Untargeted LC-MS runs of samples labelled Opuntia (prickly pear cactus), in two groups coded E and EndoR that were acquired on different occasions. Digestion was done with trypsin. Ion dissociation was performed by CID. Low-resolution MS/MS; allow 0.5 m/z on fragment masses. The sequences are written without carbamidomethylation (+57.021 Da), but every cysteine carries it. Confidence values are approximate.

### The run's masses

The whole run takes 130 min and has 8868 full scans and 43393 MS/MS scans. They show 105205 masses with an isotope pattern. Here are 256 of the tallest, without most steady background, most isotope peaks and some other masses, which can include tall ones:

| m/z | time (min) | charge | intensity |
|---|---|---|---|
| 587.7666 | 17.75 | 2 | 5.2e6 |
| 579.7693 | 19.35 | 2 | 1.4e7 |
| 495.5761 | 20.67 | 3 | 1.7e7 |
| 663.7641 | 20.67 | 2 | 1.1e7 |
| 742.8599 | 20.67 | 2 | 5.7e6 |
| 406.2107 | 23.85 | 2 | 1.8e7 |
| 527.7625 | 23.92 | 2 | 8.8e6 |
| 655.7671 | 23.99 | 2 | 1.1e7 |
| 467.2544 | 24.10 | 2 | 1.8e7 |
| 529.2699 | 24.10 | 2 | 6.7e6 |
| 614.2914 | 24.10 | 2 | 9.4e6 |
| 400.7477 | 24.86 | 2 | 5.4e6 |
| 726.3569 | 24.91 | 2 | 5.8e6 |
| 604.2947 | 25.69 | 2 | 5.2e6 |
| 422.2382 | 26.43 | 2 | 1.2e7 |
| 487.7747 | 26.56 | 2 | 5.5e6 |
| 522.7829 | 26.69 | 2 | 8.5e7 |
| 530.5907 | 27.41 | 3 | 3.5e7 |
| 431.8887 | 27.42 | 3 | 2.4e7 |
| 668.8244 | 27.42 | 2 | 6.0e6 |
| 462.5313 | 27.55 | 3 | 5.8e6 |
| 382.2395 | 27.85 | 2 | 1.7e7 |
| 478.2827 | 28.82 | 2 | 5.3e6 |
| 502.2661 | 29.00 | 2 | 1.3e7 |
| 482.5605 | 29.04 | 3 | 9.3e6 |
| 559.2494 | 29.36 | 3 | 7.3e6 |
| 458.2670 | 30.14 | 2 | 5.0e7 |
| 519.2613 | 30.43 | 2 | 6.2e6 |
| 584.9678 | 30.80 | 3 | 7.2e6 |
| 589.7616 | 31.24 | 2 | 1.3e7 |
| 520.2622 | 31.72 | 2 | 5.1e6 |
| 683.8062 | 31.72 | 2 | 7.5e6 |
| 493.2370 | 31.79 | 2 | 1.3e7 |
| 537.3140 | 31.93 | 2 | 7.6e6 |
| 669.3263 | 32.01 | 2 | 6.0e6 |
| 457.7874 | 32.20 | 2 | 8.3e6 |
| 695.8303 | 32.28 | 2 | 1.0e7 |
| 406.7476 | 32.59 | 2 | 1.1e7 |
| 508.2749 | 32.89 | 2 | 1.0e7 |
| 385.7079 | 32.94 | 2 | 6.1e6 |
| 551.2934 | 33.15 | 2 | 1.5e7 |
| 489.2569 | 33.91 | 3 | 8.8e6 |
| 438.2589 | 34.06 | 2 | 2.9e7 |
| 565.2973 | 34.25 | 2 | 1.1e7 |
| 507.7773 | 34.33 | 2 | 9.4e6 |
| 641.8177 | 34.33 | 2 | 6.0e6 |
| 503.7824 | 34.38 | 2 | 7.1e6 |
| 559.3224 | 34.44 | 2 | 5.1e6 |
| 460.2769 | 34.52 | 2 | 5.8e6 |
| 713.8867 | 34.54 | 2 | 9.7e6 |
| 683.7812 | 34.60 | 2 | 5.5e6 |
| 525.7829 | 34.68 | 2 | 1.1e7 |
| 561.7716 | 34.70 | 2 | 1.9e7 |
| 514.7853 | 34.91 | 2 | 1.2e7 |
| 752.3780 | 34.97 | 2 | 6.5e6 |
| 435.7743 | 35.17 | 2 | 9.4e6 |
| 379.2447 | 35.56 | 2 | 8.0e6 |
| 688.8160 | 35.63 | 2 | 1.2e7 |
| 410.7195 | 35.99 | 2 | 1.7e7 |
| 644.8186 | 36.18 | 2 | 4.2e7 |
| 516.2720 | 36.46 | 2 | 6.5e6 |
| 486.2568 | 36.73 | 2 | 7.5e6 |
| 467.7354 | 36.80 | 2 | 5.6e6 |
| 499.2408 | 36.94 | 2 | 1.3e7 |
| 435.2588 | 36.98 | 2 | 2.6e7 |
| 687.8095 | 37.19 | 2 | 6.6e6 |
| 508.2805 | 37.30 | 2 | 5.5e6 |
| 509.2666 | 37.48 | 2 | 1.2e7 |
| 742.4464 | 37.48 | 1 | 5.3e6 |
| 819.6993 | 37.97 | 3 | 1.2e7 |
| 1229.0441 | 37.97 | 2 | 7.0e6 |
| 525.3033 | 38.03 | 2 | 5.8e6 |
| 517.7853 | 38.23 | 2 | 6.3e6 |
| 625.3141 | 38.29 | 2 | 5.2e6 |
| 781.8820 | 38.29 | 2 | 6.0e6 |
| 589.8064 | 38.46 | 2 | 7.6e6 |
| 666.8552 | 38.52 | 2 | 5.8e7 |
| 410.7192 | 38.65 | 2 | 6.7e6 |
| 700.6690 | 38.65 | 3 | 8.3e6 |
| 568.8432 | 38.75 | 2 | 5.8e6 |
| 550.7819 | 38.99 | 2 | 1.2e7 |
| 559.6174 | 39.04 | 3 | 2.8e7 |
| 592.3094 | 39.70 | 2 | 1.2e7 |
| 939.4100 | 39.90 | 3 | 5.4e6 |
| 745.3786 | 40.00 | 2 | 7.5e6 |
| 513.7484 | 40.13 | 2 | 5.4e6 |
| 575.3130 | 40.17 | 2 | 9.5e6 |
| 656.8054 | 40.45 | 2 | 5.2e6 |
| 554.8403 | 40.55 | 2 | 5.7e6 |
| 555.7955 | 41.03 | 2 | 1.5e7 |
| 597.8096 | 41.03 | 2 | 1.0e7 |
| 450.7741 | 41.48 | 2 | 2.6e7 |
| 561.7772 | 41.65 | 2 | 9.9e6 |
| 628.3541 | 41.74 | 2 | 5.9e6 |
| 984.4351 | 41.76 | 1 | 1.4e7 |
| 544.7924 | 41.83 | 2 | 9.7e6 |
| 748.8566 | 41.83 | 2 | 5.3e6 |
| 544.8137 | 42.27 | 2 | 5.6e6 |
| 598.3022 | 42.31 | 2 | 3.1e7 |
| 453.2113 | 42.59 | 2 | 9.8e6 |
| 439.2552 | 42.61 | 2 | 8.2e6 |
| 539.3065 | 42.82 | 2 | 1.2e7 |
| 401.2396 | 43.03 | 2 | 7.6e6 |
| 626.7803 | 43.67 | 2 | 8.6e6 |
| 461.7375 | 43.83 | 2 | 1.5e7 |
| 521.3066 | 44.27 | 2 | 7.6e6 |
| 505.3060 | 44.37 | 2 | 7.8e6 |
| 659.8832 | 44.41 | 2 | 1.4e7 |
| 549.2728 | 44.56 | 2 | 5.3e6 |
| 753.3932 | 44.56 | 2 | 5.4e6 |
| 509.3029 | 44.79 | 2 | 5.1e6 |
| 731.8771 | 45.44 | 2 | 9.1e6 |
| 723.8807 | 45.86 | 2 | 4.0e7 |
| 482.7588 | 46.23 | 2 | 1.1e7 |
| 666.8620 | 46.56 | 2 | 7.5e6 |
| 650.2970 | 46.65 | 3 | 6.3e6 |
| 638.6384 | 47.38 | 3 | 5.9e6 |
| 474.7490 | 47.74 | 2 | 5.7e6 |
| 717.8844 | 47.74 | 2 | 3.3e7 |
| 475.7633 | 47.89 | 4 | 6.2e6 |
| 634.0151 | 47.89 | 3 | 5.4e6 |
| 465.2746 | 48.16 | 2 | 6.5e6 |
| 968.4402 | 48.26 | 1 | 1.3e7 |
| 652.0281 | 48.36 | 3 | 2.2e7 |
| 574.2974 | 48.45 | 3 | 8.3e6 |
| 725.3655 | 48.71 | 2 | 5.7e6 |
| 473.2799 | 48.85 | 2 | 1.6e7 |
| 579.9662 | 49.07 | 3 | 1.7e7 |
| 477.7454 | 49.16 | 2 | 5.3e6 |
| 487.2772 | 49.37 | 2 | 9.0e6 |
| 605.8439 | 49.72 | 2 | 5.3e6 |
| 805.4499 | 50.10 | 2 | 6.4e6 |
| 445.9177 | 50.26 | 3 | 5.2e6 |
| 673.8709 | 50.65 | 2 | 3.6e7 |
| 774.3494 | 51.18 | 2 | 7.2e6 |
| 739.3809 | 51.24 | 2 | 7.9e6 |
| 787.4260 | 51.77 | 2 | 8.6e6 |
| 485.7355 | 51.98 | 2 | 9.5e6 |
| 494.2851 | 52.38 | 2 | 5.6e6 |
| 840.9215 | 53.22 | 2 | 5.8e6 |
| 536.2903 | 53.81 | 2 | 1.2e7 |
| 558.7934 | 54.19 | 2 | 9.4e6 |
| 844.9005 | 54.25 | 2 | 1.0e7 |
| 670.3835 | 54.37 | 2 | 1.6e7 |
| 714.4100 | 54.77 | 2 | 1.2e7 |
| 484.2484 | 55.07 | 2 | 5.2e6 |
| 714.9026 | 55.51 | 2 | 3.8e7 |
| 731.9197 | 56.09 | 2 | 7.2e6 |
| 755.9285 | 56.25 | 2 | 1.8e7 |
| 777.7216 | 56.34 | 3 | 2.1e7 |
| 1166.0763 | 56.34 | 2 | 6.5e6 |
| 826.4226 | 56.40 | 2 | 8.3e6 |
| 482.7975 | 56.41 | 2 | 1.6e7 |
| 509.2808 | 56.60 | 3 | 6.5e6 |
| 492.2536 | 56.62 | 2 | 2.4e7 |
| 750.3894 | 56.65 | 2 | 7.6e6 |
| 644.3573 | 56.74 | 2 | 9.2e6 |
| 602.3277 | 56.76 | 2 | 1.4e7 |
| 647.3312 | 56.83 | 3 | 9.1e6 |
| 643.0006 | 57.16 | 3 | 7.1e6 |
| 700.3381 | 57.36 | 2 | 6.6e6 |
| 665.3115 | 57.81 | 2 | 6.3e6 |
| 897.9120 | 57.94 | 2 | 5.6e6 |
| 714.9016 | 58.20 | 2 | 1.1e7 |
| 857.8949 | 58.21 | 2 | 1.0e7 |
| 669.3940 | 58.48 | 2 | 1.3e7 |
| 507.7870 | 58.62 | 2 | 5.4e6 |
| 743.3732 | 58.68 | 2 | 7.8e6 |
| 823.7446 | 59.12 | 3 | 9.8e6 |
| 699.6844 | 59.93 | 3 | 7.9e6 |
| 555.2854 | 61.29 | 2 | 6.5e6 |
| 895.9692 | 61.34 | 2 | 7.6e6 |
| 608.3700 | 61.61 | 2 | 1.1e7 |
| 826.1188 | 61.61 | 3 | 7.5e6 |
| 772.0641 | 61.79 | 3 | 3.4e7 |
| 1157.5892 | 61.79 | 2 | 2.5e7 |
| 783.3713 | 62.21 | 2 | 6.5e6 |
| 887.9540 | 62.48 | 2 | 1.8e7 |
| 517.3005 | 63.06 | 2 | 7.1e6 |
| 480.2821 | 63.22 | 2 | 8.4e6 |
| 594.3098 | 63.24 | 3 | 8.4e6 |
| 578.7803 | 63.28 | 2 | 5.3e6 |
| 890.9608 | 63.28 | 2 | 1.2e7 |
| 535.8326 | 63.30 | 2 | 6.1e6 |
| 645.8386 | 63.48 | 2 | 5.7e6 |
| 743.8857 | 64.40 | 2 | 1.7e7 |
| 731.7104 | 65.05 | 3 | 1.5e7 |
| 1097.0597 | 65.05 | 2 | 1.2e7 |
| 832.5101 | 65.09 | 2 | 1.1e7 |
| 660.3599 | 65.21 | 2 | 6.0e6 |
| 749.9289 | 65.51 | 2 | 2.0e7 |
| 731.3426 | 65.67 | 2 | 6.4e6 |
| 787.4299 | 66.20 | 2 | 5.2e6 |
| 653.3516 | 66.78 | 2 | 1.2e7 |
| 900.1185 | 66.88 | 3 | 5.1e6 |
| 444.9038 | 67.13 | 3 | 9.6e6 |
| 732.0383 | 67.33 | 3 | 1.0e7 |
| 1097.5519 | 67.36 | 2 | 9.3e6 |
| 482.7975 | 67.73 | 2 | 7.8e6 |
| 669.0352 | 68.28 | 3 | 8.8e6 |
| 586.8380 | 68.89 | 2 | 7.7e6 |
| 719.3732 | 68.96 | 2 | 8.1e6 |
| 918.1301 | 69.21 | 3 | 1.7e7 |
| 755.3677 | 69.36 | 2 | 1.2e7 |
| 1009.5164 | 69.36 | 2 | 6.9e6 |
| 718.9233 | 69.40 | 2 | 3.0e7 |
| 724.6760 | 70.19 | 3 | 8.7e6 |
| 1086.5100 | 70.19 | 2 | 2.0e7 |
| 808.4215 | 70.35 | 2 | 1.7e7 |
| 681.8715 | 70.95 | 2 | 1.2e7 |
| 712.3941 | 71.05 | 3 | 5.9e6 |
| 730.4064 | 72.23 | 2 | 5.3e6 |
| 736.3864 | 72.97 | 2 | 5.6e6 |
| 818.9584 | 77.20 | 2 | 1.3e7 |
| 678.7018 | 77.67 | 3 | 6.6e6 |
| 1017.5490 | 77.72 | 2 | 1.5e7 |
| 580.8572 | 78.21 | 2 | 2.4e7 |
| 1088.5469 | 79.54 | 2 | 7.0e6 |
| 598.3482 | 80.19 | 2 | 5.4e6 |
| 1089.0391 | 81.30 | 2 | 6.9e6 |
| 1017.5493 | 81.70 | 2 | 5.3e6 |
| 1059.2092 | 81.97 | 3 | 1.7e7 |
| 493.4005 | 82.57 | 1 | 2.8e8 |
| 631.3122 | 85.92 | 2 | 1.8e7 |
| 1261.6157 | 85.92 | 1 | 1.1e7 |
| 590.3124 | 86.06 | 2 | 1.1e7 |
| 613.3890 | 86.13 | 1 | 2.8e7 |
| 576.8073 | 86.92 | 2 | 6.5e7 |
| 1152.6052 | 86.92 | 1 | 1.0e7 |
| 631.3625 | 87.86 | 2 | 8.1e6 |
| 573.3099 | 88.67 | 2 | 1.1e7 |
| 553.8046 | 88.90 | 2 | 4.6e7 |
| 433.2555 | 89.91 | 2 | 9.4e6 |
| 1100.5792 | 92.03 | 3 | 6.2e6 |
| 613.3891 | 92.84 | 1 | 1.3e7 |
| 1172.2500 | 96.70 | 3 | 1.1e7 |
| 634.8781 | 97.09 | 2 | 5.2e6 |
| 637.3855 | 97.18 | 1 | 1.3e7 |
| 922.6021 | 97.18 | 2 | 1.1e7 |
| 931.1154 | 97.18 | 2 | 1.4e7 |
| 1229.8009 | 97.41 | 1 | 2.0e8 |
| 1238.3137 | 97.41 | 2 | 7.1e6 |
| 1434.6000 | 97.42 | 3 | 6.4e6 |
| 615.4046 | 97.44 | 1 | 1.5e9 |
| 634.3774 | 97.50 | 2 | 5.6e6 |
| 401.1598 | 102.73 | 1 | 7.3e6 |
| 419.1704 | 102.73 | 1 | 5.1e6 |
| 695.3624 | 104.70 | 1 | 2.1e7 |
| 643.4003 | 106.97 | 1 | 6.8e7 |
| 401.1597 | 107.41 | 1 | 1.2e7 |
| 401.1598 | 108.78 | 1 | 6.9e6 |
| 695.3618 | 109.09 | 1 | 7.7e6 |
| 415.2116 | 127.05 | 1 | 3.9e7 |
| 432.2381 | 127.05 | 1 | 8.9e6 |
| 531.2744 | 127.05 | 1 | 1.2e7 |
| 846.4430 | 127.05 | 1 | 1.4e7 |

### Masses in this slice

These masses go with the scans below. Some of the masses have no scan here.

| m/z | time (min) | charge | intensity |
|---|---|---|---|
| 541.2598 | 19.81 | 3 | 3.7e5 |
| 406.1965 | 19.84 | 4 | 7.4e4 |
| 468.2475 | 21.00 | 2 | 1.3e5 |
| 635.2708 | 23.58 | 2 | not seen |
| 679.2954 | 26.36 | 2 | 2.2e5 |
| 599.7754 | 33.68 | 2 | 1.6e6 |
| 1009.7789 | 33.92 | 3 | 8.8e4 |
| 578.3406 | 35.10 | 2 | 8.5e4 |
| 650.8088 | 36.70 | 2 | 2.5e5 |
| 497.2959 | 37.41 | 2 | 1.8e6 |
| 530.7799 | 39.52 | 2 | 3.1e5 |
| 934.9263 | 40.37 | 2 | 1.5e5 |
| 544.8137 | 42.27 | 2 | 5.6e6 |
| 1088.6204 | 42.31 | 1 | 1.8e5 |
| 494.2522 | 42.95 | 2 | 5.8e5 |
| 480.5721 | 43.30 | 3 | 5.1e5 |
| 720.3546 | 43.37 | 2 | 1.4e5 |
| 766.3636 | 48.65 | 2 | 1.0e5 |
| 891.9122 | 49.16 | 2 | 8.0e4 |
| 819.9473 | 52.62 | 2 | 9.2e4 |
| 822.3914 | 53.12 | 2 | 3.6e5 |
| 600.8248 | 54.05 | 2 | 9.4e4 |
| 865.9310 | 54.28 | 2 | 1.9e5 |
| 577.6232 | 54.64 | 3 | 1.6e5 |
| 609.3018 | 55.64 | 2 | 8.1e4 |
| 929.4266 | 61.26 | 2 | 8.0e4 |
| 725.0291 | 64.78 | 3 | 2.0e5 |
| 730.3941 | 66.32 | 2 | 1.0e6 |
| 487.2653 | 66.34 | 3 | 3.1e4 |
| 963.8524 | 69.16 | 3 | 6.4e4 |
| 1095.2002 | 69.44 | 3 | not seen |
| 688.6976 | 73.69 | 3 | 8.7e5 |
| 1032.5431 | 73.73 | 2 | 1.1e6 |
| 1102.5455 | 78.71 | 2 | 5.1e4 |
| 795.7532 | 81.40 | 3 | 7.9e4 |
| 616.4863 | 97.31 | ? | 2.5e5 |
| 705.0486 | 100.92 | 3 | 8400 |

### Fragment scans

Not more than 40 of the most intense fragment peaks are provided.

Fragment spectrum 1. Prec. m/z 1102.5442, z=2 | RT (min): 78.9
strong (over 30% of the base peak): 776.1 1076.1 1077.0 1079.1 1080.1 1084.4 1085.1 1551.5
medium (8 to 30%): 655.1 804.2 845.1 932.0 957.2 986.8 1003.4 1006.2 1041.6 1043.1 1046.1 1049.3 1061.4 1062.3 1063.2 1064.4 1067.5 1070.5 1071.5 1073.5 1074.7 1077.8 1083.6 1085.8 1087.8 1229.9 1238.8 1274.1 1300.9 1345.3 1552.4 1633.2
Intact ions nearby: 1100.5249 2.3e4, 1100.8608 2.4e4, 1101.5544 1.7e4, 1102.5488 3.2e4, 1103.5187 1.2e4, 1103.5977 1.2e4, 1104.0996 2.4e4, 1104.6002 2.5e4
Peak assignments:
| m/z | ion |
|---|---|
| 845.1 | y8 |
| 932.0 | y9 |
| 1345.3 | y13 |
Assignment: DALNSASSLAQTLSGELADGQR 0.45 / SATSVEDALEIARSSLHSGSSV isolated at M+1 0.05 / none of these 0.50

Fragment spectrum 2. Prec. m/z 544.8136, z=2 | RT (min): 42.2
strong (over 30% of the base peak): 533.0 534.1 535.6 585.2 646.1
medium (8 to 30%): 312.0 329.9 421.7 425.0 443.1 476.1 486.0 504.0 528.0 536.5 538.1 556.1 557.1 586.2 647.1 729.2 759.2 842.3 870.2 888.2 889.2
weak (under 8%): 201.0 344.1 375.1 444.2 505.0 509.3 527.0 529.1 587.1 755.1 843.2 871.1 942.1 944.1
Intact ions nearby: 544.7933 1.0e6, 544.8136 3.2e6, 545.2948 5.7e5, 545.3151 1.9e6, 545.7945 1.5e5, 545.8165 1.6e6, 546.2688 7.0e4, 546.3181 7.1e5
Peak assignments:
| m/z | ion |
|---|---|
| 201.0 | b2 |
| 312.0 | b3-H2O |
| 329.9 | b3 |
| 375.1 | y3 |
| 425.0 | b4-H2O |
| 443.1 | b4 |
| 444.2 | b4 13C |
| 476.1 | y4 |
| 533.0 | y5 |
| 534.1 | y5 13C |
| 535.6 | p-H2O++ |
| 538.1 | b5-H2O |
| 556.1 | b5 |
| 557.1 | b5 13C |
| 585.2 | a6 |
| 646.1 | y6 |
| 647.1 | y6 13C |
| 759.2 | y7 |
| 843.2 | b8 |
| 870.2 | y8-H2O |
| 871.1 | y8-H2O 13C |
| 888.2 | y8 |
| 889.2 | y8 13C |
Assignment: LSELLGTEVK 0.99

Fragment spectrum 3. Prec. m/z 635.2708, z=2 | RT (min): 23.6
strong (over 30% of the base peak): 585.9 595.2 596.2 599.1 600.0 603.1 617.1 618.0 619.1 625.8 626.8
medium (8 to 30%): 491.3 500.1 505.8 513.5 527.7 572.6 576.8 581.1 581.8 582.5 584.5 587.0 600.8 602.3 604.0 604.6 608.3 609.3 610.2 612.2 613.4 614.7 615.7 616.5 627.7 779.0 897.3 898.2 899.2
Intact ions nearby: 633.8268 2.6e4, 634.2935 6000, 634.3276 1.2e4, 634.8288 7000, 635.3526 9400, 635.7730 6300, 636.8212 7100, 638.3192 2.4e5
Peak assignments:
| m/z | ion |
|---|---|
| 491.3 | b4 |
Assignment: M[Oxidation]EDVM[Oxidation]NEEIK 0.60 / none of these 0.40

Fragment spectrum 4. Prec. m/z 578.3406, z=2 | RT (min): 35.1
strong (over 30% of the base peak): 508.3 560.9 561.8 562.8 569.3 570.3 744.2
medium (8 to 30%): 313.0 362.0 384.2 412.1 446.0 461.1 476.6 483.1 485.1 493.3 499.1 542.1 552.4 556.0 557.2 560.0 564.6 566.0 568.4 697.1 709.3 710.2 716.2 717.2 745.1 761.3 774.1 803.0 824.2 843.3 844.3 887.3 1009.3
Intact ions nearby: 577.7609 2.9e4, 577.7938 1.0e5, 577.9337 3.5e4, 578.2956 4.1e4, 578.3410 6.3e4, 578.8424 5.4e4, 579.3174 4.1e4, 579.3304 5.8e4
Peak assignments:
| m/z | ion |
|---|---|
| 313.0 | b4 |
| 384.2 | a5 |
| 412.1 | b5 |
| 446.0 | y4 |
| 483.1 | b6 |
| 493.3 | y10++ |
| 569.3 | p-H2O++ |
| 570.3 | p-NH3++ |
| 710.2 | b8 |
| 744.2 | y7 |
| 745.1 | y7 13C |
| 843.3 | y8 |
| 1009.3 | b11 |
Assignment: VAAAVAQVEAVK 0.99

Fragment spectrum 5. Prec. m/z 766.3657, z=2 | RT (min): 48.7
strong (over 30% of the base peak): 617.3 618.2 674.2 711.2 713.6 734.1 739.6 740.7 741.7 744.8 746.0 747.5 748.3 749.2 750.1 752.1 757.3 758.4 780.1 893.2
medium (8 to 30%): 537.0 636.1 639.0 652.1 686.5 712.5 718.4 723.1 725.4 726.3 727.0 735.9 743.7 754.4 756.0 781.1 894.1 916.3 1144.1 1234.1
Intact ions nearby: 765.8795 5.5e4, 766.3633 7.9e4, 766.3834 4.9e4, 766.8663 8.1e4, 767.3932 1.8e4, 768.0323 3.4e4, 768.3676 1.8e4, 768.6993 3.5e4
Peak assignments:
| m/z | ion |
|---|---|
| 537.0 | y4 |
| 636.1 | y11++ |
| 639.0 | b5 |
| 652.1 | y5 |
| 723.1 | y6 |
| 734.1 | b6-H2O |
| 752.1 | b6 |
| 757.3 | p-H2O++ |
| 780.1 | y7 |
| 781.1 | y7 13C |
| 893.2 | y8 |
| 894.1 | y8 13C |
Assignment: M[Oxidation]LQSYLGADSFQR 0.99

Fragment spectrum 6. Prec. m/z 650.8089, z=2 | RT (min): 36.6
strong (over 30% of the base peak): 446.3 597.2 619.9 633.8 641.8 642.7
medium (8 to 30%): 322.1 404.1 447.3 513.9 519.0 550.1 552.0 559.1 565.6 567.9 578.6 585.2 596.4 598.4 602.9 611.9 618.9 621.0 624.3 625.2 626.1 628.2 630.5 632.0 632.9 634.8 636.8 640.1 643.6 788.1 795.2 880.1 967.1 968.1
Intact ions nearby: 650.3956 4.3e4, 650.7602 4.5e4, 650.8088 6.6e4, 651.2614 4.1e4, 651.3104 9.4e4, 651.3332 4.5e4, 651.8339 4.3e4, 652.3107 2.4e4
Peak assignments:
| m/z | ion |
|---|---|
| 404.1 | y4 |
| 519.0 | y5 |
| 619.9 | y6 |
| 641.8 | p-H2O++ |
| 642.7 | p-NH3++ |
Assignment: IGYSM[Oxidation]ITDAEGK 0.99

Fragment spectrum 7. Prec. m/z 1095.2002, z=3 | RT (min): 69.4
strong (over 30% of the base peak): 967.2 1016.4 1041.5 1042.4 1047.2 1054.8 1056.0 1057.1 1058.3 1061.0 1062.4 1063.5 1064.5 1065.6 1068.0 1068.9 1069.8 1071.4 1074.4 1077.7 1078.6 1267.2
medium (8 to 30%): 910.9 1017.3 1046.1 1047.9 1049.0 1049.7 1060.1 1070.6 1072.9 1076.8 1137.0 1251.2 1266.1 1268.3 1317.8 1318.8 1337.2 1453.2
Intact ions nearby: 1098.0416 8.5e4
Peak assignments:
| m/z | ion |
|---|---|
| 910.9 | b18++ |
| 967.2 | b19++ |
| 1016.4 | b20++ |
| 1049.7 | y9 |
| 1453.2 | b28++ |
Assignment: IPHPYLSPPDPVTGYGGAIVDSGTTFTYM[Oxidation]GR isolated at M+1 0.50 / none of these 0.50

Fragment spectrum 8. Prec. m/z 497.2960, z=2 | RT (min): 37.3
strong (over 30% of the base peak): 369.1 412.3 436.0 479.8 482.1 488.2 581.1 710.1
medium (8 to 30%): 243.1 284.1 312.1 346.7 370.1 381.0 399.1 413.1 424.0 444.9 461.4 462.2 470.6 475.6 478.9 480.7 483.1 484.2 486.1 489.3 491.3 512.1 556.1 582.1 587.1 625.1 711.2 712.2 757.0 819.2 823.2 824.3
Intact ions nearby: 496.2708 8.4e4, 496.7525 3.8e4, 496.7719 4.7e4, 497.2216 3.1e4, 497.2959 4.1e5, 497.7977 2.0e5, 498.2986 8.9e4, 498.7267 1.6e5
Peak assignments:
| m/z | ion |
|---|---|
| 284.1 | b3 |
| 312.1 | y2 |
| 369.1 | y3 |
| 370.1 | y3 13C |
| 412.3 | y7++ |
| 482.1 | y4 |
| 483.1 | y4 13C |
| 488.2 | p-H2O++ |
| 512.1 | b5 |
| 581.1 | y5 |
| 582.1 | y5 13C |
| 625.1 | b6 |
| 710.1 | y6 |
| 711.2 | y6 13C |
| 819.2 | b8 |
| 823.2 | y7 |
| 824.3 | y7 13C |
Assignment: GIIEVIGHR 0.99

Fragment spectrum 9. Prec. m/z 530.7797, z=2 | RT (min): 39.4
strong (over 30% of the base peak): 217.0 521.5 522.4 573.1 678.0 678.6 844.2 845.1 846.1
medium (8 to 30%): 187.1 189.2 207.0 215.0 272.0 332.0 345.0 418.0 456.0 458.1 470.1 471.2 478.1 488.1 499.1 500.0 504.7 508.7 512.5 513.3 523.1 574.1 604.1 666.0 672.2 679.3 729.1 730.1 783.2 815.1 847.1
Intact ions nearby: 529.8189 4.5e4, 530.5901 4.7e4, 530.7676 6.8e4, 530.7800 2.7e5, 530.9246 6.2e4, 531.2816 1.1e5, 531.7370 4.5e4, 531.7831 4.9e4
Peak assignments:
| m/z | ion |
|---|---|
| 217.0 | b2 |
| 332.0 | b3 |
| 345.0 | y3 |
| 458.1 | y4 |
| 488.1 | b5 |
| 521.5 | p-H2O++ |
| 573.1 | y5 |
| 574.1 | y5 13C |
| 672.2 | y6 |
| 729.1 | y7 |
| 730.1 | y7 13C |
| 815.1 | b8 |
| 844.2 | y8 |
| 845.1 | y8 13C |
Assignment: TDDGVDLVVK 0.99

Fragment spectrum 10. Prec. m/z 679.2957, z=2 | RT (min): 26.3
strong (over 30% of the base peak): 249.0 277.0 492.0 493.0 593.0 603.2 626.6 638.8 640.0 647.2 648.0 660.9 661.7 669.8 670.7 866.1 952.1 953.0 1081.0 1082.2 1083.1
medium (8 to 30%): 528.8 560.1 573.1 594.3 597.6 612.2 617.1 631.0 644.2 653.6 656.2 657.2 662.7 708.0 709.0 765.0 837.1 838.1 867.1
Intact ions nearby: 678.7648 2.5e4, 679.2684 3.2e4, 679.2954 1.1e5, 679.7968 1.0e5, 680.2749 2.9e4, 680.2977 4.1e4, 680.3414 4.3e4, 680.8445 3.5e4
Peak assignments:
| m/z | ion |
|---|---|
| 249.0 | a2 |
| 277.0 | b2 |
| 492.0 | y4 |
| 493.0 | y4 13C |
| 593.0 | y5 |
| 597.6 | y10++ |
| 669.8 | p-H2O++ |
| 708.0 | y6 |
| 765.0 | b6 |
| 837.1 | y7 |
| 838.1 | a7 |
| 866.1 | b7 |
| 867.1 | b7 13C |
| 952.1 | y8 |
| 1081.0 | y9 |
| 1082.2 | y9 13C |
Assignment: YLEDEDTPTM[Oxidation]K 0.99

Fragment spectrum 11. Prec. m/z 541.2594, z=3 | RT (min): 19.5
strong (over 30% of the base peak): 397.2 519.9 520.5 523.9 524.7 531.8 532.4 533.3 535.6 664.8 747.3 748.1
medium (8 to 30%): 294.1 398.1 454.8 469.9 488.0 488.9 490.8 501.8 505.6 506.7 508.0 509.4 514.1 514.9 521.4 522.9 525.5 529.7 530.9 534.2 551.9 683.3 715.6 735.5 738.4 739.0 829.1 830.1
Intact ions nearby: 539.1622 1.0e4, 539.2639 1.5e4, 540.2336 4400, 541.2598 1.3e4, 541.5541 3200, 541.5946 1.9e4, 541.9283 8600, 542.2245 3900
Peak assignments:
| m/z | ion |
|---|---|
| 294.1 | y2 |
| 397.2 | y6++ |
| 454.8 | y7++ |
| 664.8 | b11++ |
| 738.4 | b12++ or y12-H2O++ |
| 747.3 | y12++ |
Assignment: KEETPEDLKEEM[Oxidation]K 0.99

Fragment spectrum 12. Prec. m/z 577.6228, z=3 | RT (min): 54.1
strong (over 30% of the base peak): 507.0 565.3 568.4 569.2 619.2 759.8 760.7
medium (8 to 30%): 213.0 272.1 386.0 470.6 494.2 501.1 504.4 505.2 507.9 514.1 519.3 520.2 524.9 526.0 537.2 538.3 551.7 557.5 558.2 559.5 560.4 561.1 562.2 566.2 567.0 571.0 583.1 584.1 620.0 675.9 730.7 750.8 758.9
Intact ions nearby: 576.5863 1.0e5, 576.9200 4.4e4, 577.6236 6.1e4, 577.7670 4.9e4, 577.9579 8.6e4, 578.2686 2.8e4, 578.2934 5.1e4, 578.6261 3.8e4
Peak assignments:
| m/z | ion |
|---|---|
| 213.0 | b2 |
| 272.1 | y2 |
| 386.0 | y3 |
| 494.2 | b5 |
| 514.1 | y4 |
| 565.3 | b6 |
| 566.2 | b6 13C |
| 619.2 | y11++ |
| 675.9 | y12++ |
| 759.8 | y14++ |
Assignment: VLPALAGAM[Oxidation]DDFQNPR 0.99

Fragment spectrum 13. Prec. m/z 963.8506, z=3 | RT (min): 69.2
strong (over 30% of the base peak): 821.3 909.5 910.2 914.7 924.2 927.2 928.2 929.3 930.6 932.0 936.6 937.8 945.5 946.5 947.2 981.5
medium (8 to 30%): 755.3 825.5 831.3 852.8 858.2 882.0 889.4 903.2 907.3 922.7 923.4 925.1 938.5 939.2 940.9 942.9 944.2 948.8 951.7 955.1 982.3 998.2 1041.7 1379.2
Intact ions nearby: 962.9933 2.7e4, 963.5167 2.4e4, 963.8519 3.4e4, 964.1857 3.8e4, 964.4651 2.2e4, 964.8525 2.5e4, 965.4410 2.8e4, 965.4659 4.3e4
Peak assignments: none
Assignment: no peptide assigned

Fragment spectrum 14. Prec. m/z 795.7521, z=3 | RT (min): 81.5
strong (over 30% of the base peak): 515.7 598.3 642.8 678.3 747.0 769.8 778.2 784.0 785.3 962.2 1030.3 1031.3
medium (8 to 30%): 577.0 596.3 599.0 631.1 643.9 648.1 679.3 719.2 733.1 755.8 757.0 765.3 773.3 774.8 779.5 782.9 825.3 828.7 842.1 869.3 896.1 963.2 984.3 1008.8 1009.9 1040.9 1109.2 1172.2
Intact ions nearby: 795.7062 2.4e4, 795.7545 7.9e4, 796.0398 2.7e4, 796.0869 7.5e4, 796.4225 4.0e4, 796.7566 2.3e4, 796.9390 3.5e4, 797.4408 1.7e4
Peak assignments:
| m/z | ion |
|---|---|
| 515.7 | y10++ |
| 577.0 | y5 |
| 598.3 | b11-H2O++ |
| 631.1 | y6-NH3 |
| 642.8 | b12++ |
| 648.1 | y6 |
| 678.3 | b13++ |
| 719.2 | y7 |
| 785.3 | b7 |
| 869.3 | b17++ |
| 1030.3 | y10 |
| 1031.3 | y10 13C |
Assignment: WTVQQAAELSVAAPTIAASLDSR 0.90

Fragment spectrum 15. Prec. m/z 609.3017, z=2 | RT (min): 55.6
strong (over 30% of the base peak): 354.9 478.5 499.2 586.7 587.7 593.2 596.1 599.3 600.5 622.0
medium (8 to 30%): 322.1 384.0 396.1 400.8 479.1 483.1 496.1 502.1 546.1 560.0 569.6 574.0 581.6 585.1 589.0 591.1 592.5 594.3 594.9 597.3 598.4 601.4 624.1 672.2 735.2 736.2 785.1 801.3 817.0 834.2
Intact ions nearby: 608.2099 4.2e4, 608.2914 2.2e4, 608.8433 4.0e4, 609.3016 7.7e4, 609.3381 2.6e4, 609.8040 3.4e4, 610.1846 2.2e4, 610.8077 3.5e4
Peak assignments:
| m/z | ion |
|---|---|
| 322.1 | y2 |
| 384.0 | b3 |
| 483.1 | b4 |
| 499.2 | y8++ |
| 596.1 | b5 |
| 600.5 | p-H2O++ |
| 622.0 | y5 |
| 735.2 | y6 |
| 834.2 | y7 |
Assignment: GYYVLNDAFR 0.99

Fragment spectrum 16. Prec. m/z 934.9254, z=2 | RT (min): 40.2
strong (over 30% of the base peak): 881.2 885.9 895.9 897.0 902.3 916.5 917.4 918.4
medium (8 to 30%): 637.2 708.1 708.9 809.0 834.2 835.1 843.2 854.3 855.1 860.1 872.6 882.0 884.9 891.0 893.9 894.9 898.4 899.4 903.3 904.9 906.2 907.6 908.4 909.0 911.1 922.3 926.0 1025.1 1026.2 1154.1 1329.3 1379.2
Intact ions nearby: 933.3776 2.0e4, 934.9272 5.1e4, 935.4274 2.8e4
Peak assignments:
| m/z | ion |
|---|---|
| 637.2 | y5 |
| 708.1 | y6 |
| 809.0 | y7 |
| 926.0 | p-H2O++ |
| 1025.1 | y9 |
| 1026.2 | y9 13C |
| 1154.1 | y10 |
| 1379.2 | b13 |
Assignment: ALQLDSSEESTAM[Oxidation]DVEK 0.90

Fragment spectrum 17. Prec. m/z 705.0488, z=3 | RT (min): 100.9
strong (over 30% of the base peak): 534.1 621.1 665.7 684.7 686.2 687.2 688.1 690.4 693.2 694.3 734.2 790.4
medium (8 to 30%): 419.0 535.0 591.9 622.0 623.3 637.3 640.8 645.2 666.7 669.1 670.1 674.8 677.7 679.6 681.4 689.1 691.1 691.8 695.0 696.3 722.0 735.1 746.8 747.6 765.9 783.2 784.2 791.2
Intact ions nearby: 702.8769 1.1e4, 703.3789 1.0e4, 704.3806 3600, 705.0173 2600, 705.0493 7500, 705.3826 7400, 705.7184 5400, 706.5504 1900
Peak assignments:
| m/z | ion |
|---|---|
| 419.0 | y3 |
| 534.1 | y4 |
| 535.0 | y4 13C |
| 621.1 | y5 |
| 622.0 | y5 13C |
| 637.3 | y12++ |
| 640.8 | b13++ |
| 665.7 | y13++ |
| 670.1 | b6 |
| 681.4 | b14-H2O++ |
| 690.4 | b14++ |
| 734.2 | y6 |
| 735.1 | y6 13C |
| 746.8 | b15++ |
| 783.2 | b7 |
| 790.4 | b16++ |
Assignment: DVDNLLLGAAQGLVLSDPFR 0.90

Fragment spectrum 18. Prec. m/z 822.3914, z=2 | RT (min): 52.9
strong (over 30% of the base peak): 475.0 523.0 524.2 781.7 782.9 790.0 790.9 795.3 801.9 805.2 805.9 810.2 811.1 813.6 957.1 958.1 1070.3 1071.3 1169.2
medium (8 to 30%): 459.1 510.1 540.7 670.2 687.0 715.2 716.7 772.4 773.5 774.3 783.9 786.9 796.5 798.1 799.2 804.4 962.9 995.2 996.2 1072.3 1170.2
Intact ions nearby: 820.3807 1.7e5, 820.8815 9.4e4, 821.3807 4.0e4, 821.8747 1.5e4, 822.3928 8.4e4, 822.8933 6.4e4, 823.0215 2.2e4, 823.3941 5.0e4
Peak assignments:
| m/z | ion |
|---|---|
| 475.0 | b4 |
| 510.1 | y4 |
| 670.2 | b6-NH3 |
| 687.0 | b6 |
| 810.2 | y7 |
| 957.1 | y8 |
| 1070.3 | y9 |
| 1169.2 | y10 |
| 1170.2 | y10 13C |
Assignment: VNNM[Oxidation]VLFDNATFDK 0.90

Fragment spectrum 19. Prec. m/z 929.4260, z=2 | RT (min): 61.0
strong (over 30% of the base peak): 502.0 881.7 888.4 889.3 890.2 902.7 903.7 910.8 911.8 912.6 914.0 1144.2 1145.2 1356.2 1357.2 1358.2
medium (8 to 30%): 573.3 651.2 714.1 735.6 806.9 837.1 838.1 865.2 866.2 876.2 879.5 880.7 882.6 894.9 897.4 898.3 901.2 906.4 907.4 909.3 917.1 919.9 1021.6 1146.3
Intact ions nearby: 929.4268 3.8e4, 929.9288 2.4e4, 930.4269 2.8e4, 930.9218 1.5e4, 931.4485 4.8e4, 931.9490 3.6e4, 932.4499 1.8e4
Peak assignments:
| m/z | ion |
|---|---|
| 502.0 | b5 |
| 651.2 | y5 |
| 714.1 | b7 |
| 735.6 | y12++ |
| 837.1 | y6 |
| 838.1 | y6 13C |
| 919.9 | p-H2O++ |
| 1144.2 | y9 |
| 1356.2 | y11 |
Assignment: DSNANPDPPIWSEIM[Oxidation]R 0.90

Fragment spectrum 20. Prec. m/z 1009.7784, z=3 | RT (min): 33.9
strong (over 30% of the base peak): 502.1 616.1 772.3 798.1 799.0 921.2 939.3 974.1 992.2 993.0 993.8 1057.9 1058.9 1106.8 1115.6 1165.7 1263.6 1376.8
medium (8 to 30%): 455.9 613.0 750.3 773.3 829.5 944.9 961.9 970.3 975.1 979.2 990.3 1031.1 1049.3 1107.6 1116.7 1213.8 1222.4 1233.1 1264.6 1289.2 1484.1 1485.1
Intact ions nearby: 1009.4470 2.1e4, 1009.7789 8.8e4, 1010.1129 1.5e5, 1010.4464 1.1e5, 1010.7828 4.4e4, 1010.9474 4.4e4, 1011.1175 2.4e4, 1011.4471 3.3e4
Peak assignments:
| m/z | ion |
|---|---|
| 455.9 | b5 |
| 502.1 | y4 |
| 613.0 | y5-H2O |
| 772.3 | y13++ |
| 798.1 | b8 |
| 799.0 | b8 13C |
| 829.5 | y14++ |
| 939.3 | y25+++ |
| 1049.3 | y18-NH3++ or y18-H2O++ |
| 1057.9 | y18++ |
| 1115.6 | y19++ |
| 1222.4 | y21++ |
| 1233.1 | y10 |
| 1263.6 | b23++ |
| 1376.8 | b25++ |
Assignment: [Gln->pyro-Glu]-QTGGEENVDAEKENPVNESEEKEPEEK 0.90

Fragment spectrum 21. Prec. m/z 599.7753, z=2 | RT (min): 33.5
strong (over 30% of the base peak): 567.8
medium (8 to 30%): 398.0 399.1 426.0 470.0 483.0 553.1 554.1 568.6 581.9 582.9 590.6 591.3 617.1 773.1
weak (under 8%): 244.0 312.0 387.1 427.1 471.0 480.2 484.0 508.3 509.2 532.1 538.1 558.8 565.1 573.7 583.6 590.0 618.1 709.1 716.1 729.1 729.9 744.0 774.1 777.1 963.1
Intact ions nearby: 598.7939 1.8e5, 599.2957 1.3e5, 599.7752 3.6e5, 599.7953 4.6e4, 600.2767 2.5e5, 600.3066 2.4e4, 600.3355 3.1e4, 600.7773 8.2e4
Peak assignments:
| m/z | ion |
|---|---|
| 312.0 | y2 |
| 387.1 | y7++ |
| 398.0 | a4 |
| 399.1 | y3 |
| 426.0 | b4 |
| 427.1 | b4 13C |
| 470.0 | y4 |
| 471.0 | y4 13C |
| 480.2 | y8++ |
| 483.0 | b5 |
| 484.0 | b5 13C |
| 565.1 | b6-NH3 |
| 590.6 | p-H2O++ |
| 617.1 | y5 |
| 618.1 | y5 13C |
| 716.1 | y6 |
| 729.1 | b7 |
| 773.1 | y7 |
| 774.1 | y7 13C |
Assignment: [Gln->pyro-Glu]-QAGWGVM[Oxidation]ASHR 0.99

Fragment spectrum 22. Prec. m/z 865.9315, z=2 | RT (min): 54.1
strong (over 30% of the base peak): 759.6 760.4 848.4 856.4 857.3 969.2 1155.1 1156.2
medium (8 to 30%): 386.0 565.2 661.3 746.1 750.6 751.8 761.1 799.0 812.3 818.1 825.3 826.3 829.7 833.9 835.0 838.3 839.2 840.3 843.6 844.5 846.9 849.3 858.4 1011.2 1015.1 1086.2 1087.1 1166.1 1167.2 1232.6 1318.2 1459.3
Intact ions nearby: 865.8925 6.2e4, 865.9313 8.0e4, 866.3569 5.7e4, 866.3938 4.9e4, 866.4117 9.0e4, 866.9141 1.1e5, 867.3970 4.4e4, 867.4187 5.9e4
The same neutral mass as scan 12, in a different charge state and at about the same time. The peaks in common include scan 12's b6, y3 and y14++.
Peak assignments:
| m/z | ion |
|---|---|
| 386.0 | y3 |
| 565.2 | b6 |
| 661.3 | y5 |
| 759.6 | y14++ |
| 812.3 | a9 |
| 840.3 | b9 |
| 857.3 | p-H2O++ |
| 1166.1 | y10 |
| 1167.2 | y10 13C |
| 1459.3 | b14 |
Assignment: VLPALAGAM[Oxidation]DDFQNPR 0.90

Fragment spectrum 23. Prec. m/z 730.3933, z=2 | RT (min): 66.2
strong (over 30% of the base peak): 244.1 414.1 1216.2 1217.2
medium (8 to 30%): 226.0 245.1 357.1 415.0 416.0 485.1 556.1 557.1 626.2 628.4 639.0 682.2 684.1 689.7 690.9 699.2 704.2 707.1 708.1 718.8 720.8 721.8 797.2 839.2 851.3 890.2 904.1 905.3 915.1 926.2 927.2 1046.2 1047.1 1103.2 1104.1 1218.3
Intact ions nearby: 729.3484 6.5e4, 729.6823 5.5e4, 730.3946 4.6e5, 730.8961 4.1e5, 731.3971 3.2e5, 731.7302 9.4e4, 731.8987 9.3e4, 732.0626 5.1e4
Peak assignments:
| m/z | ion |
|---|---|
| 226.0 | y2-H2O |
| 244.1 | y2 |
| 357.1 | y3 |
| 414.1 | y4 |
| 415.0 | y4 13C |
| 485.1 | y5 |
| 556.1 | y6 |
| 557.1 | y6 13C |
| 628.4 | y12++ |
| 684.1 | y7 |
| 797.2 | y8 |
| 904.1 | b8 |
| 926.2 | y9 |
| 1046.2 | b10 |
| 1047.1 | b10 13C |
| 1103.2 | b11 |
| 1104.1 | b11 13C |
| 1216.2 | b12 |
| 1217.2 | b12 13C |
Assignment: GFSLEELQAAGIPK 0.99

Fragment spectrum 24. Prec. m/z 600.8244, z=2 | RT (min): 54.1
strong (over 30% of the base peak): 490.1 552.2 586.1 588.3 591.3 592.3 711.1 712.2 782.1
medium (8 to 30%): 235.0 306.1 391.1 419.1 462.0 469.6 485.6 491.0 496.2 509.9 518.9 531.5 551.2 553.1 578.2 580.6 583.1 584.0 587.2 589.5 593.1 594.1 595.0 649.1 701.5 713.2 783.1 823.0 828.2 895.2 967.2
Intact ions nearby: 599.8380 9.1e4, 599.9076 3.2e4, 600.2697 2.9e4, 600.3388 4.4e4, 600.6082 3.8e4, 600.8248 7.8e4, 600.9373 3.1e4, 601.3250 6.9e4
Peak assignments:
| m/z | ion |
|---|---|
| 235.0 | b2 |
| 306.1 | b3 |
| 391.1 | a4 |
| 419.1 | b4 |
| 490.1 | b5 |
| 491.0 | b5 13C |
| 711.1 | y5 |
| 712.2 | y5 13C |
| 782.1 | y6 |
| 895.2 | y7 |
Assignment: YAALAPLYYR 0.75 / none of these 0.25

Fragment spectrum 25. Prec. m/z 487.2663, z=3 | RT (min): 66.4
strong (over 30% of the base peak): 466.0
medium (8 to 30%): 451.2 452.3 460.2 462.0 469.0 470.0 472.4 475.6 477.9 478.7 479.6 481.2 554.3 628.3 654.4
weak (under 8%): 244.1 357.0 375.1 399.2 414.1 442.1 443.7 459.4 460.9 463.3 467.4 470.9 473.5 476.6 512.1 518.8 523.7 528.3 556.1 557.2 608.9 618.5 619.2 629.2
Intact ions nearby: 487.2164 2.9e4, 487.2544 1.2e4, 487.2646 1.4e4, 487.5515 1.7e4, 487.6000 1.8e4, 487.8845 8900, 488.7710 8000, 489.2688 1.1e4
The same neutral mass as scan 23, in a different charge state and at about the same time. Recurring here: scan 23's y2, y3, y4, y6 and y12++.
Peak assignments:
| m/z | ion |
|---|---|
| 244.1 | y2 |
| 357.0 | y3 |
| 399.2 | y8++ |
| 414.1 | y4 |
| 481.2 | p-H2O+++ |
| 528.3 | y10++ |
| 556.1 | y6 |
| 628.3 | y12++ |
Assignment: GFSLEELQAAGIPK 0.90

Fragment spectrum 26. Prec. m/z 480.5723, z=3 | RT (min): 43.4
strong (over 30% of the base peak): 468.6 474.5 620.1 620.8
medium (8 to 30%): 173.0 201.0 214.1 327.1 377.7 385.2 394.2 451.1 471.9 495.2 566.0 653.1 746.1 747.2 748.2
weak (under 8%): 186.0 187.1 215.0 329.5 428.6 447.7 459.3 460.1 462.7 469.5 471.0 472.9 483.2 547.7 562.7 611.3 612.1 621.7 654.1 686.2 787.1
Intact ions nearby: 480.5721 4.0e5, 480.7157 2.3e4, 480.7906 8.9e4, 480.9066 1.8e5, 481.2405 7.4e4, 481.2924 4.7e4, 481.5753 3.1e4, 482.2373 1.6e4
Peak assignments:
| m/z | ion |
|---|---|
| 173.0 | a2 |
| 201.0 | b2 |
| 327.1 | y5++ |
| 377.7 | y6++ |
| 385.2 | b7-H2O++ |
| 394.2 | b7++ |
| 428.6 | b8-H2O++ |
| 451.1 | y3 |
| 474.5 | p-H2O+++ |
| 495.2 | b9++ |
| 562.7 | y9++ |
| 566.0 | y4 |
| 620.1 | y10++ |
| 653.1 | y5 |
| 654.1 | y5 13C |
| 686.2 | b6 |
| 787.1 | b7 |
Assignment: SLDKELTSDFER 0.99

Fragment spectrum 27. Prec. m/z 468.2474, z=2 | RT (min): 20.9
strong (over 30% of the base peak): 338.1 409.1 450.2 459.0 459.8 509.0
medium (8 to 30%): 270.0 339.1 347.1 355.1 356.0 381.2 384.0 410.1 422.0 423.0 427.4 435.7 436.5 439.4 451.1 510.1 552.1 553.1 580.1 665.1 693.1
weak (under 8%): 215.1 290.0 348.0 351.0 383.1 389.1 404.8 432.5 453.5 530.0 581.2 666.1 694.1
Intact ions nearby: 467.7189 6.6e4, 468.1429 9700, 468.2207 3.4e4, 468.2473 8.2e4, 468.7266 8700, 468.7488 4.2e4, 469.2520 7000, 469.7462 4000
Peak assignments:
| m/z | ion |
|---|---|
| 215.1 | a2 |
| 338.1 | b3-H2O or y6-H2O++ |
| 347.1 | y6++ |
| 356.0 | b3 |
| 409.1 | b4-H2O |
| 410.1 | b4-H2O 13C |
| 422.0 | y3 |
| 459.0 | p-H2O++ |
| 509.0 | y4 |
| 510.1 | y4 13C |
| 580.1 | y5 |
| 581.2 | y5 13C |
| 693.1 | y6 |
| 694.1 | y6 13C |
Assignment: ELLASM[Oxidation]QK 0.60 / none of these 0.40

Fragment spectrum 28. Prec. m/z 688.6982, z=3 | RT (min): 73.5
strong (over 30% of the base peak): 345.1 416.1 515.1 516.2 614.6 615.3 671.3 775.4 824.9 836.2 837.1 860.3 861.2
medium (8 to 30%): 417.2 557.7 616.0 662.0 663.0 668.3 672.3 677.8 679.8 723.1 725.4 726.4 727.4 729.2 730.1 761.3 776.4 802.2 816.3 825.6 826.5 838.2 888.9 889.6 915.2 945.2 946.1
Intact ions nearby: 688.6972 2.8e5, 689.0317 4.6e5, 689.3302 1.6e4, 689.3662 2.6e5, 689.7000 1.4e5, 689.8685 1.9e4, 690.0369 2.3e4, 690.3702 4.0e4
Peak assignments:
| m/z | ion |
|---|---|
| 345.1 | y3 |
| 416.1 | y4 |
| 417.2 | y4 13C |
| 515.1 | y5 |
| 516.2 | y5 13C |
| 557.7 | y11++ |
| 614.6 | y12++ |
| 668.3 | b12++ |
| 671.3 | y13++ |
| 723.1 | b6 |
| 729.2 | y7 |
| 775.4 | b14++ |
| 824.9 | b15++ |
| 836.2 | b7 |
| 860.3 | b16++ |
| 888.9 | b17++ |
| 915.2 | y9 |
| 945.2 | b18++ |
Assignment: LYGEFLINAQGEDVVAGIR 0.99

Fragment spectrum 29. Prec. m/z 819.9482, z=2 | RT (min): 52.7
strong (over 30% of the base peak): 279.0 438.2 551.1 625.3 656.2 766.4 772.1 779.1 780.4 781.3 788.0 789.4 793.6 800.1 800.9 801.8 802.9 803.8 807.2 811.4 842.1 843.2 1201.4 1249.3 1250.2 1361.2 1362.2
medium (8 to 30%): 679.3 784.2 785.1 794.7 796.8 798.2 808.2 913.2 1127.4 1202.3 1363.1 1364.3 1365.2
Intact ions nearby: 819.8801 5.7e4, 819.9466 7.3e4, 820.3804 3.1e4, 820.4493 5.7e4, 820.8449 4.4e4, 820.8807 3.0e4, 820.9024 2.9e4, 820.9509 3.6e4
Peak assignments:
| m/z | ion |
|---|---|
| 438.2 | y3 |
| 551.1 | y4 |
| 679.3 | y5 |
| 784.2 | y14++ |
| 842.1 | y6 |
| 913.2 | y7 |
| 1127.4 | y9 |
| 1201.4 | b12 |
| 1202.3 | b12 13C |
| 1364.3 | b13 |
| 1365.2 | b13 13C |
Assignment: AAVAQATLAYQLYQK 0.98

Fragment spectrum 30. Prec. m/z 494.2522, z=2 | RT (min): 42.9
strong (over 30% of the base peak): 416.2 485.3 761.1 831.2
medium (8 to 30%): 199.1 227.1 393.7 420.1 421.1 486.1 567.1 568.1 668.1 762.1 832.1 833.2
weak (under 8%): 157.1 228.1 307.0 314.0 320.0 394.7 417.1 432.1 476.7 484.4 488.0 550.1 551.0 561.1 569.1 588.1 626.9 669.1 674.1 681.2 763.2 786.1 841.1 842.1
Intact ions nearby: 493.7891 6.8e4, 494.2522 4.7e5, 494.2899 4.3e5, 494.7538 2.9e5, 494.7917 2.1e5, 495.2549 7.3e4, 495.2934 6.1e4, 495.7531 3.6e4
Peak assignments:
| m/z | ion |
|---|---|
| 157.1 | b2 |
| 307.0 | y2 |
| 320.0 | b3 |
| 416.2 | y6++ |
| 420.1 | y3 |
| 421.1 | b4 |
| 485.3 | p-H2O++ |
| 567.1 | y4 |
| 668.1 | y5 |
| 669.1 | y5 13C |
| 681.2 | b6 |
| 831.2 | y6 |
| 832.1 | y6 13C |
| 841.1 | b7 |
| 842.1 | b7 13C |
Assignment: GVYTFICK 0.99

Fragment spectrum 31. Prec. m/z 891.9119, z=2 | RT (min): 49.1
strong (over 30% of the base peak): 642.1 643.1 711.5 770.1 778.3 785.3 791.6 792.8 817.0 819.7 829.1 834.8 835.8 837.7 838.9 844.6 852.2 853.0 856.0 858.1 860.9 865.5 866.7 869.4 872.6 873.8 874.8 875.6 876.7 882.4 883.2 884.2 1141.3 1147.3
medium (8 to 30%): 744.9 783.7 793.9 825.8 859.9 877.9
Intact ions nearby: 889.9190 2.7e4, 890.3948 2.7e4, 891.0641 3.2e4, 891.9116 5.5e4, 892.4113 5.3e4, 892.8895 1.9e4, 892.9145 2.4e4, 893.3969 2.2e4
Peak assignments:
| m/z | ion |
|---|---|
| 883.2 | p-H2O++ |
Assignment: SLCYLM[Oxidation]NDQPDAALR 0.90

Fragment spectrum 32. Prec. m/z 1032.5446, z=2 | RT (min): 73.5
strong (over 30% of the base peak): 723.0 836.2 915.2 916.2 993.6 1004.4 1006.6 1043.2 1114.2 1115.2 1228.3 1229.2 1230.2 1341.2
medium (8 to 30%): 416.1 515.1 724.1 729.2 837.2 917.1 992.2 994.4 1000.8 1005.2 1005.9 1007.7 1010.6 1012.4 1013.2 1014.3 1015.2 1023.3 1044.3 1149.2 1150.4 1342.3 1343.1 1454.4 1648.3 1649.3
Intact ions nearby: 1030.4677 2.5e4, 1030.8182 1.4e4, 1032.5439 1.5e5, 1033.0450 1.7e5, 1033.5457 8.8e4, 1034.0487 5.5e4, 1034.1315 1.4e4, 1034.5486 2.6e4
The same neutral mass as scan 28, at another charge and at about the same time. The peaks in common include scan 28's b6, b7, y4, y5, y7 and y9.
Peak assignments:
| m/z | ion |
|---|---|
| 416.1 | y4 |
| 515.1 | y5 |
| 723.0 | b6 |
| 724.1 | b6 13C |
| 729.2 | y7 |
| 836.2 | b7 |
| 837.2 | b7 13C |
| 915.2 | y9 |
| 916.2 | y9 13C |
| 1023.3 | p-H2O++ |
| 1043.2 | y10 |
| 1044.3 | y10 13C |
| 1114.2 | y11 |
| 1149.2 | b10 |
| 1150.4 | b10 13C |
| 1228.3 | y12 |
| 1229.2 | y12 13C |
| 1341.2 | y13 |
| 1342.3 | y13 13C |
| 1454.4 | y14 |
Assignment: LYGEFLINAQGEDVVAGIR 0.99

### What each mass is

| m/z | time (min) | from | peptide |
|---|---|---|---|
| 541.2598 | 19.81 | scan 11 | KEETPEDLKEEM[Oxidation]K |
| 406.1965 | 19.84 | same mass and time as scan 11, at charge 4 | KEETPEDLKEEM[Oxidation]K |
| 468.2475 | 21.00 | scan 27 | ELLASM[Oxidation]QK (uncertain) |
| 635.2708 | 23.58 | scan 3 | M[Oxidation]EDVM[Oxidation]NEEIK (uncertain) |
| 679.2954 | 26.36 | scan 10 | YLEDEDTPTM[Oxidation]K |
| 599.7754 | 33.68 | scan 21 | [Gln->pyro-Glu]-QAGWGVM[Oxidation]ASHR |
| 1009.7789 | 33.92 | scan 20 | [Gln->pyro-Glu]-QTGGEENVDAEKENPVNESEEKEPEEK |
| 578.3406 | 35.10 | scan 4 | VAAAVAQVEAVK |
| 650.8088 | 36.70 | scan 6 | IGYSM[Oxidation]ITDAEGK |
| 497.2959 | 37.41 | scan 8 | GIIEVIGHR |
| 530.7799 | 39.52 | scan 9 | TDDGVDLVVK |
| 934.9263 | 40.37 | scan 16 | ALQLDSSEESTAM[Oxidation]DVEK |
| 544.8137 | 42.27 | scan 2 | LSELLGTEVK |
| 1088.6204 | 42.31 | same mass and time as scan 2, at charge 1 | LSELLGTEVK |
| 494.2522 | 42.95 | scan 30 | GVYTFICK |
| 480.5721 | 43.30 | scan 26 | SLDKELTSDFER |
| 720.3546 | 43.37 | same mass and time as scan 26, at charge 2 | SLDKELTSDFER |
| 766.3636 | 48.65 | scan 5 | M[Oxidation]LQSYLGADSFQR |
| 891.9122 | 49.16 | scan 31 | SLCYLM[Oxidation]NDQPDAALR |
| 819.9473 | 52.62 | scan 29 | AAVAQATLAYQLYQK |
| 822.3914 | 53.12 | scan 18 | VNNM[Oxidation]VLFDNATFDK |
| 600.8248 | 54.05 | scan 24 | YAALAPLYYR (uncertain) |
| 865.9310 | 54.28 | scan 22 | VLPALAGAM[Oxidation]DDFQNPR |
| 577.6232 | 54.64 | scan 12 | VLPALAGAM[Oxidation]DDFQNPR |
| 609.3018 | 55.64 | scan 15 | GYYVLNDAFR |
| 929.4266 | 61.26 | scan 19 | DSNANPDPPIWSEIM[Oxidation]R |
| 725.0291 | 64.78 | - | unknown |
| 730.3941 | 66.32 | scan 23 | GFSLEELQAAGIPK |
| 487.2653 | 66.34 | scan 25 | GFSLEELQAAGIPK |
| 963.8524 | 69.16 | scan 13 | unknown |
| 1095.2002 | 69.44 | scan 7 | IPHPYLSPPDPVTGYGGAIVDSGTTFTYM[Oxidation]GR isolated at M+1 (uncertain) |
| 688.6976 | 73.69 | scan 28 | LYGEFLINAQGEDVVAGIR |
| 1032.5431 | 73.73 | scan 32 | LYGEFLINAQGEDVVAGIR |
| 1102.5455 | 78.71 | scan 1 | DALNSASSLAQTLSGELADGQR (only a guess) |
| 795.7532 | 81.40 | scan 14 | WTVQQAAELSVAAPTIAASLDSR |
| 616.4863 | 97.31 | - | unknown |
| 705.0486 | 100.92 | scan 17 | DVDNLLLGAAQGLVLSDPFR |